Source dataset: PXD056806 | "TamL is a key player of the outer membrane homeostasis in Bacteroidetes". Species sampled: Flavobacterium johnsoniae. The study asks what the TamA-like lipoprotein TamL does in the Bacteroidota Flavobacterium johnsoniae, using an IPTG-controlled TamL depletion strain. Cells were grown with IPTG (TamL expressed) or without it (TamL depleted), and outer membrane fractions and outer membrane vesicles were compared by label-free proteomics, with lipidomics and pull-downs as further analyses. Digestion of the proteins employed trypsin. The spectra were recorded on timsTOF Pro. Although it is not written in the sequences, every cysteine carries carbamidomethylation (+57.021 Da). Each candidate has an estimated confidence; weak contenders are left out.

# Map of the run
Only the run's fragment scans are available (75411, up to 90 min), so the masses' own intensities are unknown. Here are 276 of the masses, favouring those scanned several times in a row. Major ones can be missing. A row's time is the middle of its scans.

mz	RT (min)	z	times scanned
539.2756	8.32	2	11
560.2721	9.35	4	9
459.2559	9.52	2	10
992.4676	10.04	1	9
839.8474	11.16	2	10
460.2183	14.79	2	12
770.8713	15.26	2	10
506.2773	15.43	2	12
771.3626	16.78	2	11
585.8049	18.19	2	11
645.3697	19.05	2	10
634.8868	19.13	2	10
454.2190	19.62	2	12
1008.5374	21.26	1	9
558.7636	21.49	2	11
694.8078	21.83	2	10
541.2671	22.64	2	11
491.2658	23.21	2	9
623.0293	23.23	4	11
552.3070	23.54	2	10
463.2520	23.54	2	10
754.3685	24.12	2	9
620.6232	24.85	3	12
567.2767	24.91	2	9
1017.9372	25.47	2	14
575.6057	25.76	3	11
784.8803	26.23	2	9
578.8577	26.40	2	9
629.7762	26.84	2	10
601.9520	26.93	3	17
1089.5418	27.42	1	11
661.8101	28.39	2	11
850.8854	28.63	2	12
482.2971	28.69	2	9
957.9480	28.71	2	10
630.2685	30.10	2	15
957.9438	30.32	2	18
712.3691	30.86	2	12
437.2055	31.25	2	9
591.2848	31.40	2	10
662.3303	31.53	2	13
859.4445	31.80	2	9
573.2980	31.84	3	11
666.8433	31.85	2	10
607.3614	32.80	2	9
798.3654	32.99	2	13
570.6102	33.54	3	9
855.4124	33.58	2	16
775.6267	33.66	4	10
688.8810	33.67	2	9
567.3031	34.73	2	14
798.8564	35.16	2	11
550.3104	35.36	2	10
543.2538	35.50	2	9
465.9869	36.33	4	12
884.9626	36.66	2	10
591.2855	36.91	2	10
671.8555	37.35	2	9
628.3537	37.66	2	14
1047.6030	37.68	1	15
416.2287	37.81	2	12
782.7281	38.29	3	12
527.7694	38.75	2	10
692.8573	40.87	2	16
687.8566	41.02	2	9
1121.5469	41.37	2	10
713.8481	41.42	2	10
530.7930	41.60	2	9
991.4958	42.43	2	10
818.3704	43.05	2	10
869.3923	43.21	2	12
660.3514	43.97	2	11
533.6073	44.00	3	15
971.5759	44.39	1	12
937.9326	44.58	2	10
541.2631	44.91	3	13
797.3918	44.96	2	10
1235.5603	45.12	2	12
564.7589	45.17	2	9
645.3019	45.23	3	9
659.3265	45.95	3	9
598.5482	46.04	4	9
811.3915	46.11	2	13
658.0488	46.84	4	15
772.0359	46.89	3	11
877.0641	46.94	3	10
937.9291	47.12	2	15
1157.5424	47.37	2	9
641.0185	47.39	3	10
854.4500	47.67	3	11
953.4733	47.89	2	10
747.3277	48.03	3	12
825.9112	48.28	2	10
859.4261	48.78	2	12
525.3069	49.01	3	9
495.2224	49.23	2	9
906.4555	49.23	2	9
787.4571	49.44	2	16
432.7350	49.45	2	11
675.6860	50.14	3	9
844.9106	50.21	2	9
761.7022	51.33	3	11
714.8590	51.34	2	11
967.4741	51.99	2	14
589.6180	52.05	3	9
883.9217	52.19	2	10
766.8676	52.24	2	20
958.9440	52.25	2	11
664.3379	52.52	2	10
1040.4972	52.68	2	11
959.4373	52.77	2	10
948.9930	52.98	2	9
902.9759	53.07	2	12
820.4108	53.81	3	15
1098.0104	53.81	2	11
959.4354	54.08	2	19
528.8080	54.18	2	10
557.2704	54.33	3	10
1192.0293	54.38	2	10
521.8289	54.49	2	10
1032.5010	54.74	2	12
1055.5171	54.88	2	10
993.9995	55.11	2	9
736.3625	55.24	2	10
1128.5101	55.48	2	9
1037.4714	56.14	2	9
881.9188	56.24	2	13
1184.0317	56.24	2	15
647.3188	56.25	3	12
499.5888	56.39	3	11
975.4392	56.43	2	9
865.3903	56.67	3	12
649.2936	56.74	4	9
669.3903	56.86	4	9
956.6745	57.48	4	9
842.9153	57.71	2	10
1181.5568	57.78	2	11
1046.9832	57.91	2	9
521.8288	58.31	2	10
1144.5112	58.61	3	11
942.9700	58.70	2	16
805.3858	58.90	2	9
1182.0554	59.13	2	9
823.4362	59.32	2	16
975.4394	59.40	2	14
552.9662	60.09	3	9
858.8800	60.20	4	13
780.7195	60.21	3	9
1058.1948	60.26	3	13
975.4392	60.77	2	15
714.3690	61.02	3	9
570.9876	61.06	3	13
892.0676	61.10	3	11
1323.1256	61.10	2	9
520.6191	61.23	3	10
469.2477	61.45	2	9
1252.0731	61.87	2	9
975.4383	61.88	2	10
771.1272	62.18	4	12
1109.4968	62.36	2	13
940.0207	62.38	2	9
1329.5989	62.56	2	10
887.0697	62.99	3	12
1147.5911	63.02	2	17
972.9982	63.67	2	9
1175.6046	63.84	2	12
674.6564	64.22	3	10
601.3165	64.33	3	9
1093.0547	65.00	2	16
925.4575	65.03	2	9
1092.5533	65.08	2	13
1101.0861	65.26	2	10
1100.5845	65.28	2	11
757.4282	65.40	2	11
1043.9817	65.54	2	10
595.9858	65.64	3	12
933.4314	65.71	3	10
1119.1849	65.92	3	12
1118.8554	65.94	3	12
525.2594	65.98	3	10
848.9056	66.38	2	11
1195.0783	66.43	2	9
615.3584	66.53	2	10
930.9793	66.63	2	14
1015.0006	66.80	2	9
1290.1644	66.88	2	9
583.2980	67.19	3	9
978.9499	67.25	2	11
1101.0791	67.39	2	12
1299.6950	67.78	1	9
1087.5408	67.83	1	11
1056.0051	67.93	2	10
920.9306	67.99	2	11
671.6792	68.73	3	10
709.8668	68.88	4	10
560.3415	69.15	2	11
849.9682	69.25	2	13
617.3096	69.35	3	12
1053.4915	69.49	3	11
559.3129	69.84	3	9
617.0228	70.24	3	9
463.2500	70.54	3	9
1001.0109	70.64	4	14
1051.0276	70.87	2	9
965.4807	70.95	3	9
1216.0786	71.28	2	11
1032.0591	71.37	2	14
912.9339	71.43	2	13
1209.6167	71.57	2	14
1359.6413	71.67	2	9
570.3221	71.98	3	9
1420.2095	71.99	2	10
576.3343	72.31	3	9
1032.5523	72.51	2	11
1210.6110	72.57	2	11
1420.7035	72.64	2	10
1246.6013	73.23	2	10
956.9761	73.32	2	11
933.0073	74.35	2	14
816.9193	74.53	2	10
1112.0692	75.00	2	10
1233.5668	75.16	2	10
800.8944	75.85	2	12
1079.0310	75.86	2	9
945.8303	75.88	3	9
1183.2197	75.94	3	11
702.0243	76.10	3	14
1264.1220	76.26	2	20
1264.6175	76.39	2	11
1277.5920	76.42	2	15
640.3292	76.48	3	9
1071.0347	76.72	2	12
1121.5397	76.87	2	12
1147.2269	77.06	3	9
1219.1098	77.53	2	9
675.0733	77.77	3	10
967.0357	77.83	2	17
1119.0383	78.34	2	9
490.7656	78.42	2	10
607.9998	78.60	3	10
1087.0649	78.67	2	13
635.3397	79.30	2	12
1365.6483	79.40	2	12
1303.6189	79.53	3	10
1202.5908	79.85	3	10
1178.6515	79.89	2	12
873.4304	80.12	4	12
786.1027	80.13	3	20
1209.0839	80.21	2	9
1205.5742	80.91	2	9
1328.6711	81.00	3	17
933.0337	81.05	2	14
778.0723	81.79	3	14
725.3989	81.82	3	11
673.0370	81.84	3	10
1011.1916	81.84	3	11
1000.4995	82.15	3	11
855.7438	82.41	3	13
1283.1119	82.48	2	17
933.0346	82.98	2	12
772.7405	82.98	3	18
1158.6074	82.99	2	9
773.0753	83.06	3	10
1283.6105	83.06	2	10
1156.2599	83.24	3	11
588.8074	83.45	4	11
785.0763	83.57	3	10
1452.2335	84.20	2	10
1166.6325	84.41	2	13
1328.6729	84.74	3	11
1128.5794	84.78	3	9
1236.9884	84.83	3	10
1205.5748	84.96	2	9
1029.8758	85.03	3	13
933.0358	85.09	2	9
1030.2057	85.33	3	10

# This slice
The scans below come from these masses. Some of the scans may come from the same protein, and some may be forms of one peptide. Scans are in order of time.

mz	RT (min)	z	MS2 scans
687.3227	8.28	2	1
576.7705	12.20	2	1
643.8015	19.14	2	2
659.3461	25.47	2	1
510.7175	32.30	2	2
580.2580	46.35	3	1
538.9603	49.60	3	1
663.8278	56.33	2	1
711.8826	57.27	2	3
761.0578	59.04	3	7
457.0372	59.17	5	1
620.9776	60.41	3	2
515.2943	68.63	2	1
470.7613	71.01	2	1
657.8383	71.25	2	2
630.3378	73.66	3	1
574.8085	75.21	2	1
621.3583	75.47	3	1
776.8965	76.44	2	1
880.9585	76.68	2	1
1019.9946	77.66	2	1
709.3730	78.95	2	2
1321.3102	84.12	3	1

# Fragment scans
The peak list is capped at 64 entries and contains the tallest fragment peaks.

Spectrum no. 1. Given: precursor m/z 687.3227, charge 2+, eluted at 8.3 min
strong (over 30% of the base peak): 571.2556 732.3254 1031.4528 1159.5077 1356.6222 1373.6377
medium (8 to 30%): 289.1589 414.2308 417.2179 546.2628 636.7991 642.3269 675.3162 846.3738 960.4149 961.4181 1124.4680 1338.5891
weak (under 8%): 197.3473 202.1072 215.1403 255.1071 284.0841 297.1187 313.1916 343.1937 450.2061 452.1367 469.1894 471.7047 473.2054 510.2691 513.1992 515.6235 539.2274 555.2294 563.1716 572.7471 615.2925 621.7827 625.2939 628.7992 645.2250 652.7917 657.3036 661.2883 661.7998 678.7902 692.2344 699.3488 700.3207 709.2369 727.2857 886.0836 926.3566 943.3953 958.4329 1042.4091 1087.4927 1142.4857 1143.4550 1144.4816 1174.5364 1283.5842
Marked peaks: y2 (289.1589), y4 (417.2179), y5 (546.2628), y6 (675.3162), y7 (732.3254), y8 (846.3738), y9 (960.4149), y10 (1031.4528), y11 (1159.5077), y12²⁺ (636.7991), b2 (215.1403), b3 (343.1937), b4 (414.2308), b6 (642.3269), b7 (699.3488), y6-H2O (657.3036), y9-NH3 (943.3953), y9-H2O²⁺ (471.7047), y11-NH3 (1142.4857), y11-H2O²⁺ (571.2556), b5-H2O (510.2691), b6-NH3 (625.2939), prec (1373.6377)
Candidate sequences: {"TIQANNGEEGANR": 0.99}
Source protein: Phosphoenolpyruvate carboxylase (SAMN05444388_11547, A0A1M5UYW8)

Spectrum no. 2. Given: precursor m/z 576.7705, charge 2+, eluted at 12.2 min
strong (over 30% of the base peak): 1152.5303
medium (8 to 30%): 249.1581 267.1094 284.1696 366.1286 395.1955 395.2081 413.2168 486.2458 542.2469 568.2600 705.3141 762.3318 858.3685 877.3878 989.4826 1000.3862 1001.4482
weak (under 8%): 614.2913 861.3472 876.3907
Marked peaks: y2 (284.1696), y3 (413.2168), y4 (542.2469), y5 (705.3141), y6 (762.3318), y7 (876.3907), y8 (989.4826), y3-H2O (395.2081), y7-H2O (858.3685), a2 (249.1581), prec-NH3²⁺ (568.2600), prec (1152.5303)
Candidate sequences: {"YLNGYEEHK": 0.99}
Source protein: Phenylalanine--tRNA ligase beta subunit (pheT, A5FFM8)

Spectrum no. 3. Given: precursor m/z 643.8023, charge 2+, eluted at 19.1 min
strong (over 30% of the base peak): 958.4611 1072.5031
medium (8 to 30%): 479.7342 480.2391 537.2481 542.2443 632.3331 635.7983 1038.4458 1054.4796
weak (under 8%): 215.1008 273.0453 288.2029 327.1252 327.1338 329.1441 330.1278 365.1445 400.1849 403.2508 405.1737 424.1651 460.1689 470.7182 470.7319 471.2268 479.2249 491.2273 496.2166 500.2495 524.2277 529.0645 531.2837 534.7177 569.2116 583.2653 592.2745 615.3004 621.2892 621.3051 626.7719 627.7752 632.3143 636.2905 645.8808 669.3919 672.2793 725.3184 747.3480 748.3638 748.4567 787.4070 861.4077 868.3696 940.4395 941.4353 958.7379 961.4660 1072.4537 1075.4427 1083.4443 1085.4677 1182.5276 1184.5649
Marked peaks: y2 (288.2029), y4 (531.2837), y5 (632.3331), y7 (861.4077), y8 (958.4611), y8²⁺ (479.7342), y9 (1072.5031), b2 (215.1008), b3 (329.1441), y5-NH3 (615.3004), y8-H2O (940.4395), y8-NH3 (941.4353), y8-H2O²⁺ (470.7319), y8-NH3²⁺ (471.2268), y9-H2O (1054.4796), NDTE internal (460.1689)
Candidate sequences: {"DVNPNDTENIR": 0.99}
Source protein: Phospholipid/glycerol acyltransferase domain-containing protein (SAMN05444388_105142, A0A1M5NVM8)

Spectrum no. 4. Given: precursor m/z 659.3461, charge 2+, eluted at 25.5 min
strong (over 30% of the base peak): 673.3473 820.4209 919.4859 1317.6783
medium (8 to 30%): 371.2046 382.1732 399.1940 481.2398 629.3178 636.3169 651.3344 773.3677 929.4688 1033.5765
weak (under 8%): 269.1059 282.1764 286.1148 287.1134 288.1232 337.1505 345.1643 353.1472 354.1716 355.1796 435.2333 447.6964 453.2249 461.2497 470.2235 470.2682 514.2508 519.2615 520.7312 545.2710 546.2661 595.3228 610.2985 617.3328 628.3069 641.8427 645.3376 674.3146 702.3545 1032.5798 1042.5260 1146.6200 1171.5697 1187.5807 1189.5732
Marked peaks: y6 (673.3473), y7 (820.4209), y8 (919.4859), y9 (1032.5798), y10 (1146.6200), b3 (286.1148), b4 (399.1940), b6 (645.3376), b7 (702.3545), b10 (1042.5260), b11 (1171.5697), b4-NH3 (382.1732), b5-NH3 (481.2398), b6-NH3 (628.3069), a4 (371.2046), prec (1317.6783), PDKE internal (470.2235)
Candidate sequences: {"GNNIVFGPDKEK": 0.99}
Source protein: Peptidase families S8 and S53, subtilisin, kexin, sedolisin (Fjoh_1190, A5FKP7)

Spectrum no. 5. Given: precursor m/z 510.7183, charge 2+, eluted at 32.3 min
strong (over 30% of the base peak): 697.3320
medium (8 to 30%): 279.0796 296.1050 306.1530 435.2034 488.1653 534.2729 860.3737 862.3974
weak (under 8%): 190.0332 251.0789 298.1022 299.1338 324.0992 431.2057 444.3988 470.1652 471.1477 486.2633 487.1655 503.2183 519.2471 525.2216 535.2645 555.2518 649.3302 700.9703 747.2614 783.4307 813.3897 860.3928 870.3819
Marked peaks: y3 (435.2034), y4 (534.2729), y5 (697.3320), y6 (860.3928), b2 (324.0992), b3 (487.1655), a2 (296.1050)
Candidate sequences: {"CYYVEMR": 0.99}
Source protein: Phosphoenolpyruvate carboxylase (SAMN05444388_11547, A0A1M5UYW8)

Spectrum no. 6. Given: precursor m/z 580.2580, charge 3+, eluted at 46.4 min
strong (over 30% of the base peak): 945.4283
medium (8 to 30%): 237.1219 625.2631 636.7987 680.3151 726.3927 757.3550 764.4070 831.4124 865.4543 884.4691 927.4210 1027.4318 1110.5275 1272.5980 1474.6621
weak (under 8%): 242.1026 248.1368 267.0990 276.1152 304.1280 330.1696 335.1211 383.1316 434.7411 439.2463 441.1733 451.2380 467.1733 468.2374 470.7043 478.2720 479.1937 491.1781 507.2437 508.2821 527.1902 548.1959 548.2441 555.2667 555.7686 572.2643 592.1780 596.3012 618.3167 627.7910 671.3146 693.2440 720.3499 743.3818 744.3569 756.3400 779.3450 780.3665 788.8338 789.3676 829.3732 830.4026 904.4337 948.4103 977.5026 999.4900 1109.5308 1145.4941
Marked peaks: none made
Candidate sequences: not identified

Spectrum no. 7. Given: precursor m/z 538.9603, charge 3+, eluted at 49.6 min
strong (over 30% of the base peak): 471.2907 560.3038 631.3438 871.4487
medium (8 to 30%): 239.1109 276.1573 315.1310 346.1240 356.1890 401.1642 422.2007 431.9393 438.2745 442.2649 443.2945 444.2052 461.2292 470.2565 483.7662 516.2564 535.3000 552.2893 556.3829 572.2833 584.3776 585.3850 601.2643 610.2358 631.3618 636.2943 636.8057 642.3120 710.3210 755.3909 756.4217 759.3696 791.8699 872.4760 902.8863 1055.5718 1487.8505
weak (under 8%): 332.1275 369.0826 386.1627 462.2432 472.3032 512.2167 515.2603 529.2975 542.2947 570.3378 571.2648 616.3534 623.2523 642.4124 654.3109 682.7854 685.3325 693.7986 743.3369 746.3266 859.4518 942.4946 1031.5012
Marked peaks: y2 (276.1573), y4 (461.2292), y5 (560.3038), y6 (631.3438), y8 (859.4518), y10 (1031.5012), y10²⁺ (516.2564), b5 (471.2907), b6 (584.3776), b8 (756.4217), b9 (871.4487), b11 (1055.5718), y4-NH3 (444.2052), y5-H2O (542.2947), b10-H2O²⁺ (483.7662), a5 (443.2945), a6 (556.3829), NAE internal (315.1310), LGDD internal (401.1642)
Candidate sequences: {"KTAGILGDDLAVNAEK": 0.99}
Source protein: DUF808 domain-containing protein (BKM63_15165, A0A1J7BR32)

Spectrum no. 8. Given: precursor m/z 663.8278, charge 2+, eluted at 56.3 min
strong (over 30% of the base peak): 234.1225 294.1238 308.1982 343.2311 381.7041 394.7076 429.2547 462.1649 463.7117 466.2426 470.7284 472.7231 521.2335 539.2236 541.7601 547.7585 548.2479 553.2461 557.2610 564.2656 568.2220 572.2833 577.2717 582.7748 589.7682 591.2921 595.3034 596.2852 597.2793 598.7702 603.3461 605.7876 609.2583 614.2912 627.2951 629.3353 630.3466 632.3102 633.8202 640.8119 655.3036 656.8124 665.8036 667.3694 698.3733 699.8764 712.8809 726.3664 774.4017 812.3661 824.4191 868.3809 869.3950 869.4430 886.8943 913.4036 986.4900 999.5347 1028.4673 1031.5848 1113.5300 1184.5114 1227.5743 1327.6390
Marked peaks: y5 (597.2793), y7 (812.3661), y8 (913.4036), y10 (1113.5300), y10²⁺ (557.2610), y11 (1227.5743), y11²⁺ (614.2912), y11-NH3²⁺ (605.7876), prec-NH3²⁺ (655.3036)
Candidate sequences: {"VNSLTNTN(deam)TYAK": 0.60, "VNSLTN(deam)TNTYAK": 0.05}
The doubt is over which residue is modified.
Source protein: Por secretion system C-terminal sorting domain-containing protein (SAMN05444388_11253, A0A1M5TV15), if the peptide is right

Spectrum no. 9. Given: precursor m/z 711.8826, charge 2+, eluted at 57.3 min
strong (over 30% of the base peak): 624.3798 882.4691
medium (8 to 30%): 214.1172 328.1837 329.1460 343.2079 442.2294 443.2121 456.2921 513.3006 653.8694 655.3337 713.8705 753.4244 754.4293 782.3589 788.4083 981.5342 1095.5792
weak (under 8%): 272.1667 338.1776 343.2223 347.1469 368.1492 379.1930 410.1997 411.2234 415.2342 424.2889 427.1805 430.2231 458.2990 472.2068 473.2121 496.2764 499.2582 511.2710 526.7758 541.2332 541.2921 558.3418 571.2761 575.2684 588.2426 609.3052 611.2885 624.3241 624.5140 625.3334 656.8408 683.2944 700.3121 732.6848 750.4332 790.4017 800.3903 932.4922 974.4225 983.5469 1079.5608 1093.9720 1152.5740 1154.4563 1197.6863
Marked peaks: y2 (272.1667), y3 (343.2079), y4 (456.2921), y6 (624.3798), y7 (753.4244), y8 (882.4691), y9 (981.5342), y10 (1095.5792), y12²⁺ (655.3337), b3 (328.1837), b4 (442.2294), b5 (541.2921), b7-NH3 (782.3589), a5 (513.3006), VN internal (214.1172), DVN internal (329.1460), EPAL internal (411.2234), EEPA internal (427.1805)
Candidate sequences: {"IDVNVEEPALAPR": 0.99}
Source protein: Phenylalanine--tRNA ligase beta subunit (pheT, A5FFM8)

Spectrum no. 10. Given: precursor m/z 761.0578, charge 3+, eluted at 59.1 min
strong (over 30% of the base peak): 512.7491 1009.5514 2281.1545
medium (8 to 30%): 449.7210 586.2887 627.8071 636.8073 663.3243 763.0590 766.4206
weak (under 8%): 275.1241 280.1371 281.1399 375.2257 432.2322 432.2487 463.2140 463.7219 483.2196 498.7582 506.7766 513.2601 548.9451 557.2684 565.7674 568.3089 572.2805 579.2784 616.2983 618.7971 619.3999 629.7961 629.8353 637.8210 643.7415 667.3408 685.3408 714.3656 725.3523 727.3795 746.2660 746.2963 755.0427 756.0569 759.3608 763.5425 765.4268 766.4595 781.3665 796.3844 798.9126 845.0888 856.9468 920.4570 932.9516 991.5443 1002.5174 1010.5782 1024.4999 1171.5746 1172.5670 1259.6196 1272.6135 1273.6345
Marked peaks: y3 (375.2257), y4 (432.2487), y7 (765.4268), y9 (1009.5514), b3 (280.1371), b6 (667.3408), b7 (796.3844), b8²⁺ (463.2140), b9 (1024.4999), b9²⁺ (512.7491), b10 (1171.5746), b10²⁺ (586.2887), b11 (1272.6135), b11²⁺ (636.8073), b12²⁺ (685.3408), b15²⁺ (856.9468), y9-H2O (991.5443), y14-H2O²⁺ (798.9126), b11-H2O²⁺ (627.8071), prec-H2O³⁺ (755.0427), prec (2281.1545), AHHH internal (483.2196)
Candidate sequences: {"AAHHHIEEVFTPFPVHGLDK": 0.99}
Source protein: Quinol:cytochrome c oxidoreductase membrane protein (SAMN05444388_101278, A0A1M5G713)

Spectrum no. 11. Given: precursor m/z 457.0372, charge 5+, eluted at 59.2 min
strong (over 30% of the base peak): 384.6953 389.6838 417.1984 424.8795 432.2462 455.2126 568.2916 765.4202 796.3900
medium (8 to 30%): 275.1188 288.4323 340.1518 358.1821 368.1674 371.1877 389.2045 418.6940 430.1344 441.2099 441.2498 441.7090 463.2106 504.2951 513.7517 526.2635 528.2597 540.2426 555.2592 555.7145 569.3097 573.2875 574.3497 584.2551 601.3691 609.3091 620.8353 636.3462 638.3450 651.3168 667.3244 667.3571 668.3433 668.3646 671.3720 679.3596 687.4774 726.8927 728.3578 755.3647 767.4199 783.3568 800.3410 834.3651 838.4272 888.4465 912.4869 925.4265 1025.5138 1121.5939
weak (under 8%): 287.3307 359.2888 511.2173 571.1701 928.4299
The same neutral mass as scan 10, in a different charge state and at about the same time. Shared peaks include scan 10's b7, b8²⁺, y4 and y7.
Marked peaks: y4 (432.2462), y5 (569.3097), y6 (668.3646), y7 (765.4202), y8 (912.4869), b4 (417.1984), b7 (796.3900), b8 (925.4265), b8²⁺ (463.2106), b11³⁺ (424.8795), b7-H2O²⁺ (389.6838), a4 (389.2045), PFPV internal (441.2498), PVHGL internal (504.2951)
Candidate sequences: {"AAHHHIEEVFTPFPVHGLDK": 0.90}
Source protein: Quinol:cytochrome c oxidoreductase membrane protein (SAMN05444388_101278, A0A1M5G713)

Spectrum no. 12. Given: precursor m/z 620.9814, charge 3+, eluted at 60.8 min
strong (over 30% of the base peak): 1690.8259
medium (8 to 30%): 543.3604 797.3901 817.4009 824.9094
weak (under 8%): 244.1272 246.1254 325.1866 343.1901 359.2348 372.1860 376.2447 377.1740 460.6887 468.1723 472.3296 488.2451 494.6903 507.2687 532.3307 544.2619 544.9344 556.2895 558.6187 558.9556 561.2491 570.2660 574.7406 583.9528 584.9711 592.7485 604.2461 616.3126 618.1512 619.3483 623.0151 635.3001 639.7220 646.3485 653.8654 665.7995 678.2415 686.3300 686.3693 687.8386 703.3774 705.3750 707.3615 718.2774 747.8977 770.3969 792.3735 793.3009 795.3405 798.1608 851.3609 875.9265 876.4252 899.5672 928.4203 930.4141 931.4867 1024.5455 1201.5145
Marked peaks: y5 (543.3604), y8 (899.5672), y14²⁺ (797.3901), y15 (1690.8259)
Candidate sequences: {"AVPDGDEYDKDIALAIR": 0.90}
Source protein: Peptidase families S8 and S53, subtilisin, kexin, sedolisin (Fjoh_1190, A5FKP7)

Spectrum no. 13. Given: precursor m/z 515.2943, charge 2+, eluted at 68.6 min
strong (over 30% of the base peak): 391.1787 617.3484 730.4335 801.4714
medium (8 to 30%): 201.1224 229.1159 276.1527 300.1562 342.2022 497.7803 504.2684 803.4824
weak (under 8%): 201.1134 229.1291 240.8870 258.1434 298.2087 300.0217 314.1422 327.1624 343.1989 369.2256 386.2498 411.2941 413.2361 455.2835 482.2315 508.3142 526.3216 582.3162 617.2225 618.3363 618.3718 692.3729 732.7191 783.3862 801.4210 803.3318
Marked peaks: y2 (276.1527), y3 (391.1787), y4 (504.2684), y5 (617.3484), y6 (730.4335), y7 (801.4714), b2 (229.1159), b3 (300.1562), b4 (413.2361), b5 (526.3216), y2-H2O (258.1434), b5-H2O (508.3142), a2 (201.1224), LAL internal (298.2087), LID internal (342.2022), LALL internal (411.2941), LLID internal (455.2835)
Candidate sequences: {"DLALLIDEK": 0.99}
Source protein: Phenylalanine--tRNA ligase beta subunit (pheT, A5FFM8)

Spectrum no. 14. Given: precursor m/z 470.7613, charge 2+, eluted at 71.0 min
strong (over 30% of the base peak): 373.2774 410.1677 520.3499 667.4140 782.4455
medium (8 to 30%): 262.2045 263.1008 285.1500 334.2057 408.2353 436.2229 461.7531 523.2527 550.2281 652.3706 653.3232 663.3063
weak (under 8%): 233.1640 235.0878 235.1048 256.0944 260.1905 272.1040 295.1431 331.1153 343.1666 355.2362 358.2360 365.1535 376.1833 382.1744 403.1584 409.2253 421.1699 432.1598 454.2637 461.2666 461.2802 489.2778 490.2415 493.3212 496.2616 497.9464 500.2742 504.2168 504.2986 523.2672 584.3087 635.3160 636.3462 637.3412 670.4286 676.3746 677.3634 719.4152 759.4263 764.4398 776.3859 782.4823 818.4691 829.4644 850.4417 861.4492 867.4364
Marked peaks: y3 (373.2774), y4 (520.3499), y5 (667.4140), y6 (782.4455), b4 (421.1699), y6-H2O (764.4398), b3-H2O (256.0944), b4-H2O (403.1584), b5-H2O (550.2281), b6-H2O (663.3063), b7-H2O (776.3859), prec-H2O²⁺ (461.7531), DF-CO internal (235.1048), DF internal (263.1008), FF internal (295.1431), DFF internal (410.1677), DFFL internal (523.2527)
Candidate sequences: {"GTDFFLLK": 0.99}
Source protein: Phenylalanine--tRNA ligase beta subunit (pheT, A5FFM8)

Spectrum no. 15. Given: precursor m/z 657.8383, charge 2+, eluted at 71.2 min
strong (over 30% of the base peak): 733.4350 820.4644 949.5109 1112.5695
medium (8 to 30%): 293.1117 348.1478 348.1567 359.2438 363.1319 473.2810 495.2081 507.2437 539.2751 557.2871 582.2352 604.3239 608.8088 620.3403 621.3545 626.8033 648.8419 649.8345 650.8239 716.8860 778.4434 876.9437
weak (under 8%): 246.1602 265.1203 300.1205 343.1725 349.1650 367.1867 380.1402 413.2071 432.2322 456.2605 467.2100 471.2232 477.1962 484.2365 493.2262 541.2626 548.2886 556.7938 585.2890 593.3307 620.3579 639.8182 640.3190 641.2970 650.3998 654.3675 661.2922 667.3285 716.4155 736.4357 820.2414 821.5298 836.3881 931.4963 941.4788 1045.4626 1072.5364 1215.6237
Marked peaks: y2 (246.1602), y3 (359.2438), y4 (473.2810), y5 (620.3579), y6 (733.4350), y7 (820.4644), y8 (949.5109), y9 (1112.5695), y9²⁺ (556.7938), b4 (495.2081), b5 (582.2352), y4-NH3 (456.2605), y6-NH3 (716.4155), y8-H2O (931.4963), b3-H2O (348.1567), b4-H2O (477.1962), a4 (467.2100), prec-H2O²⁺ (648.8419), TY internal (265.1203), YE internal (293.1117), YESI internal (493.2262)
Candidate sequences: {"TTYESIFNLAR": 0.99}
Source protein: Phenylalanine--tRNA ligase beta subunit (pheT, A5FFM8)

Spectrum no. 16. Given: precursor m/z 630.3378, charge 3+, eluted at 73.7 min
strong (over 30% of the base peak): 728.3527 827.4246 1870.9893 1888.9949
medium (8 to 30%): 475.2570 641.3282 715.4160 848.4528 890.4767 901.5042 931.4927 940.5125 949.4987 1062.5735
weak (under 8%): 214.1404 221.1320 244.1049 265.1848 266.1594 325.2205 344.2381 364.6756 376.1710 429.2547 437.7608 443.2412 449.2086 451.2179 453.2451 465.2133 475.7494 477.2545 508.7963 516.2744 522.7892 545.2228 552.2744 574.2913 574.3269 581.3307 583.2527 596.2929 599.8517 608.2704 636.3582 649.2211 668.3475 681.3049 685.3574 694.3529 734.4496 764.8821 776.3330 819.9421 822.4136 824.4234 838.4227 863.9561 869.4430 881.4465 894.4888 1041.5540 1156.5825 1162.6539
Marked peaks: y5 (641.3282), y6 (728.3527), y6²⁺ (364.6756), y7 (827.4246), y8 (940.5125), y9 (1041.5540), y10 (1156.5825), y15²⁺ (824.4234), b8 (848.4528), b9 (949.4987), b9²⁺ (475.2570), b10 (1062.5735), b11²⁺ (581.3307), y2-H2O (266.1594), y14-H2O²⁺ (764.8821), b3-H2O (325.2205), b7-H2O (715.4160), b9-H2O (931.4927), b10-H2O²⁺ (522.7892), prec (1888.9949)
Candidate sequences: {"KLTFSGVDTLVSDLEHK": 0.90}
Source protein: Phosphoenolpyruvate carboxylase (SAMN05444388_11547, A0A1M5UYW8)

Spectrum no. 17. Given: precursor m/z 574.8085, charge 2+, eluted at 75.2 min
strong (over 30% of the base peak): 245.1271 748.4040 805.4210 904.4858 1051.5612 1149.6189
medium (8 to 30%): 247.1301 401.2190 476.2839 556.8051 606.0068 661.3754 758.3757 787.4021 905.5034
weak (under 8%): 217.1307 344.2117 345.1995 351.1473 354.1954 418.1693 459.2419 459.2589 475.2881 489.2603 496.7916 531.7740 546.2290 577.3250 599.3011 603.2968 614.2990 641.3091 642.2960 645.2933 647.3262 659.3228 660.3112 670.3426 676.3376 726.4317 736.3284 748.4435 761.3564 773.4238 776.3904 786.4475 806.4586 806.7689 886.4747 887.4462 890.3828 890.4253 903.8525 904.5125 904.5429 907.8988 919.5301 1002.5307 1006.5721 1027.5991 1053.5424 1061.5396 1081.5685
Marked peaks: y4 (475.2881), y5 (661.3754), y6 (748.4040), y7 (805.4210), y8 (904.4858), y9 (1051.5612), b2 (245.1271), b4 (401.2190), b7 (761.3564), y7-H2O (787.4021), y8-H2O (886.4747), y8-NH3 (887.4462), a2 (217.1307), GSWS internal (418.1693)
Candidate sequences: {"PFVGSWSQLK": 0.99}
Source protein: Phosphoenolpyruvate carboxylase (SAMN05444388_11547, A0A1M5UYW8)

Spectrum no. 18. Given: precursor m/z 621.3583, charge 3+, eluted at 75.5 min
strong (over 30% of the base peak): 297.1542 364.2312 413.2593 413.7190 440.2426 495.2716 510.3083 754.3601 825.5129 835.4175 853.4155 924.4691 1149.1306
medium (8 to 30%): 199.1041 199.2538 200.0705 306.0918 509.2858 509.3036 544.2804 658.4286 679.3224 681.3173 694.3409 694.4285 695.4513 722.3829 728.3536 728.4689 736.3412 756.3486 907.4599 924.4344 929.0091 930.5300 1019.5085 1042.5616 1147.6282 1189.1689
Marked peaks: y7 (728.4689), y8 (825.5129), y8²⁺ (413.2593), b3 (364.2312), b4 (495.2716), b7 (754.3601), b8 (853.4155), b9 (924.4691), b6-H2O (679.3224), b7-H2O (736.3412), b8-H2O (835.4175), PAQ internal (297.1542), PAQIV internal (509.3036)
Candidate sequences: {"HILMDSGVALPAQIVLGK": 0.90}
Source protein: Peptidase families S8 and S53, subtilisin, kexin, sedolisin (Fjoh_1190, A5FKP7)

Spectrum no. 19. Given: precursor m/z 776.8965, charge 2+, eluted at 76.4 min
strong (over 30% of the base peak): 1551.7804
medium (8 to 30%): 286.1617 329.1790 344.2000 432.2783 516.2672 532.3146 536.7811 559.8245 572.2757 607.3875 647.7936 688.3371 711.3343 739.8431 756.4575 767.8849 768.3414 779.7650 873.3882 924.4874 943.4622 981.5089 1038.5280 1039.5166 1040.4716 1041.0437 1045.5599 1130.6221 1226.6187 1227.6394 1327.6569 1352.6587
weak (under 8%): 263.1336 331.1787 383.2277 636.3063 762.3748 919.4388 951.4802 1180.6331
Marked peaks: y4 (432.2783), y8 (924.4874), y9 (981.5089), y10 (1038.5280), y13 (1352.6587), b4 (329.1790), b6 (572.2757), b9-H2O (873.3882), prec-H2O²⁺ (767.8849)
Candidate sequences: {"SLGAWGGDFVMVVSK": 0.90}
Source protein: Phosphomevalonate kinase (SAMN05444388_101525, A0A1M5GQT5)

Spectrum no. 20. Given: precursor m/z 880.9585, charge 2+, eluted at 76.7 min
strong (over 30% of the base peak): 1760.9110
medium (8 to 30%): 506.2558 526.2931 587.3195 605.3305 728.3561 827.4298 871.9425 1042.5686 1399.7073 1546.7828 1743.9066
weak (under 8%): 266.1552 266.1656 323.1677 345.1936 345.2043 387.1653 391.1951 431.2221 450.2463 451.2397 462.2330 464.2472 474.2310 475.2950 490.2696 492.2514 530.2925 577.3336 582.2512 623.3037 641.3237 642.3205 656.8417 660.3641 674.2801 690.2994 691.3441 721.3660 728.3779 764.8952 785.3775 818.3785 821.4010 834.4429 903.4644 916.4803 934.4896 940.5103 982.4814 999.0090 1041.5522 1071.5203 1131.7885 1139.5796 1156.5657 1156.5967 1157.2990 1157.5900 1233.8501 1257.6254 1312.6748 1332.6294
Against scan 16, the neutral mass is about 128.09 Da lighter. Shared peaks include scan 16's y5, y6, y7, y8, y9 and y10. Moved by the same mass: scan 16's b9 to 821.4010 (b8 here), b10 to 934.4896 (b9 here).
Marked peaks: y4 (526.2931), y5 (641.3237), y6 (728.3561), y7 (827.4298), y8 (940.5103), y9 (1041.5522), y10 (1156.5967), y12 (1312.6748), y12²⁺ (656.8417), y13 (1399.7073), y14 (1546.7828), b5 (506.2558), b6 (605.3305), b8 (821.4010), b9 (934.4896), y5-H2O (623.3037), y10-NH3 (1139.5796), y13-H2O²⁺ (691.3441), y14-H2O²⁺ (764.8952), b4-H2O (431.2221), b6-H2O (587.3195), b9-H2O (916.4803), a6 (577.3336), prec-H2O²⁺ (871.9425), prec (1760.9110), FSGV internal (391.1951), y10 13C (1157.5900)
Candidate sequences: {"LTFSGVDTLVSDLEHK": 0.99}
Source protein: Phosphoenolpyruvate carboxylase (SAMN05444388_11547, A0A1M5UYW8)

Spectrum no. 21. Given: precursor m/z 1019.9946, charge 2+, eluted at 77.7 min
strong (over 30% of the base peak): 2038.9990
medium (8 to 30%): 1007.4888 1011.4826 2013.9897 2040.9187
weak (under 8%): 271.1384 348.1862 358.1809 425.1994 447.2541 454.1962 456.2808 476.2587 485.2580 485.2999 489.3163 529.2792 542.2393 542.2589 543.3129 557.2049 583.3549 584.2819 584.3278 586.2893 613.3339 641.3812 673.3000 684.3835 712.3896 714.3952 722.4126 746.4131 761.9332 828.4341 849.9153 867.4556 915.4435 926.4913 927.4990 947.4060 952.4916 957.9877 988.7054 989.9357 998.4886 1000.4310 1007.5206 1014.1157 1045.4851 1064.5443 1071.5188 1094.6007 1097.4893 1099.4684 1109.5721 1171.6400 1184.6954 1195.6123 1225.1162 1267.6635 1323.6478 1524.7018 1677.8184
Marked peaks: y4 (447.2541), y9 (1097.4893), b5 (583.3549), b6 (712.3896), b9 (1071.5188), prec-NH3²⁺ (1011.4826)
Candidate sequences: {"VQELLEMVEMDQFSNVK": 0.90}
Source protein: ABC-type Fe3+/spermidine/putrescine transport systems, ATPase components (SAMN05444388_103240, A0A1M7DJL4)

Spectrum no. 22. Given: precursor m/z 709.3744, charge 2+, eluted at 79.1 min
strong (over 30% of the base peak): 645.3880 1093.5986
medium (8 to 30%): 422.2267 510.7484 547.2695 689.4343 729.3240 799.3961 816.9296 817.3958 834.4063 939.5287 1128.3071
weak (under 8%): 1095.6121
Marked peaks: y7 (645.3880), y9 (939.5287), y11 (1093.5986)
Candidate sequences: {"(pyro)-QNVPGFFGVGTALK": 0.60}
Source protein: Phosphoenolpyruvate carboxylase (SAMN05444388_11547, A0A1M5UYW8), if the peptide is right

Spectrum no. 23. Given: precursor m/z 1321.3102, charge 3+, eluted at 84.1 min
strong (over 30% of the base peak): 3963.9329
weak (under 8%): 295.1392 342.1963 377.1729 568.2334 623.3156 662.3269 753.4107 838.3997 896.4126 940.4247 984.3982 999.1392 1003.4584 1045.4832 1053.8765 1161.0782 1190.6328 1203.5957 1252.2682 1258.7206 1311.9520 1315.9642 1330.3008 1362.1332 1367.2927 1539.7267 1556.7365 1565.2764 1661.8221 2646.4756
Marked peaks: y5 (623.3156), y7 (838.3997), y23²⁺ (1362.1332), y26²⁺ (1556.7365), y28²⁺ (1661.8221), b7 (753.4107), b3-H2O (295.1392)
Candidate sequences: {"NPTVDIIPLFESVDDLQNAHQIMEQLYTNPEYSK": 0.60}
Source protein: Phosphoenolpyruvate carboxylase (SAMN05444388_11547, A0A1M5UYW8), if the peptide is right

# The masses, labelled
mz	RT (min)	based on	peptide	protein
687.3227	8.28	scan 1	TIQANNGEEGANR	Phosphoenolpyruvate carboxylase (A0A1M5UYW8)
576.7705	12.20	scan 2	YLNGYEEHK	pheT
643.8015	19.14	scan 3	DVNPNDTENIR	Phospholipid/glycerol acyltransferase domain-containing protein (A0A1M5NVM8)
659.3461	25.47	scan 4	GNNIVFGPDKEK	Peptidase families S8 and S53, subtilisin, kexin, sedolisin (A5FKP7)
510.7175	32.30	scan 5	CYYVEMR	Phosphoenolpyruvate carboxylase (A0A1M5UYW8)
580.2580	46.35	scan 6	unassigned	-
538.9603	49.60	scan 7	KTAGILGDDLAVNAEK	DUF808 domain-containing protein (A0A1J7BR32)
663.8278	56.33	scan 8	VNSLTNTN(deam)TYAK (uncertain)	Por secretion system C-terminal sorting domain-containing protein (A0A1M5TV15), if the peptide is right
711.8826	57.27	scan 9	IDVNVEEPALAPR	pheT
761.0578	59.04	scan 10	AAHHHIEEVFTPFPVHGLDK	Quinol:cytochrome c oxidoreductase membrane protein (A0A1M5G713)
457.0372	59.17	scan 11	AAHHHIEEVFTPFPVHGLDK	Quinol:cytochrome c oxidoreductase membrane protein (A0A1M5G713)
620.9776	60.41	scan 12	AVPDGDEYDKDIALAIR	Peptidase families S8 and S53, subtilisin, kexin, sedolisin (A5FKP7)
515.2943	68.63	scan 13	DLALLIDEK	pheT
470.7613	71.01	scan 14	GTDFFLLK	pheT
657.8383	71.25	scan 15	TTYESIFNLAR	pheT
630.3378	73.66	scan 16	KLTFSGVDTLVSDLEHK	Phosphoenolpyruvate carboxylase (A0A1M5UYW8)
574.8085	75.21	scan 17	PFVGSWSQLK	Phosphoenolpyruvate carboxylase (A0A1M5UYW8)
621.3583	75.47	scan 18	HILMDSGVALPAQIVLGK	Peptidase families S8 and S53, subtilisin, kexin, sedolisin (A5FKP7)
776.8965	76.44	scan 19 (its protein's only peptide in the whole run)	SLGAWGGDFVMVVSK	Phosphomevalonate kinase (A0A1M5GQT5) (rests on one peptide)
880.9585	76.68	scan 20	LTFSGVDTLVSDLEHK	Phosphoenolpyruvate carboxylase (A0A1M5UYW8)
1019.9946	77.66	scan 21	VQELLEMVEMDQFSNVK	ABC-type Fe3+/spermidine/putrescine transport systems, ATPase components (A0A1M7DJL4)
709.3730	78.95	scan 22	(pyro)-QNVPGFFGVGTALK (uncertain)	Phosphoenolpyruvate carboxylase (A0A1M5UYW8), if the peptide is right
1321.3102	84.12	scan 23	NPTVDIIPLFESVDDLQNAHQIMEQLYTNPEYSK (uncertain)	Phosphoenolpyruvate carboxylase (A0A1M5UYW8), if the peptide is right

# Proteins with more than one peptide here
- Scans 1, 5, 16, 17 and 20: 5 peptides of Phosphoenolpyruvate carboxylase (SAMN05444388_11547, A0A1M5UYW8). These scans cover residues 271-277, 282-298, 430-442 and 694-703 of its 861 residues. Scans 22 and 23 may belong here too.
- Scans 2, 9, 13, 14 and 15: 5 peptides of Phenylalanine--tRNA ligase beta subunit (pheT, A5FFM8). These scans cover residues 217-229, 595-603, 624-631 and 721-740 of its 806 residues.
- Scans 4, 12 and 18: 3 peptides of Peptidase families S8 and S53, subtilisin, kexin, sedolisin (Fjoh_1190, A5FKP7). These scans cover residues 276-287, 322-338 and 489-506 of its 544 residues.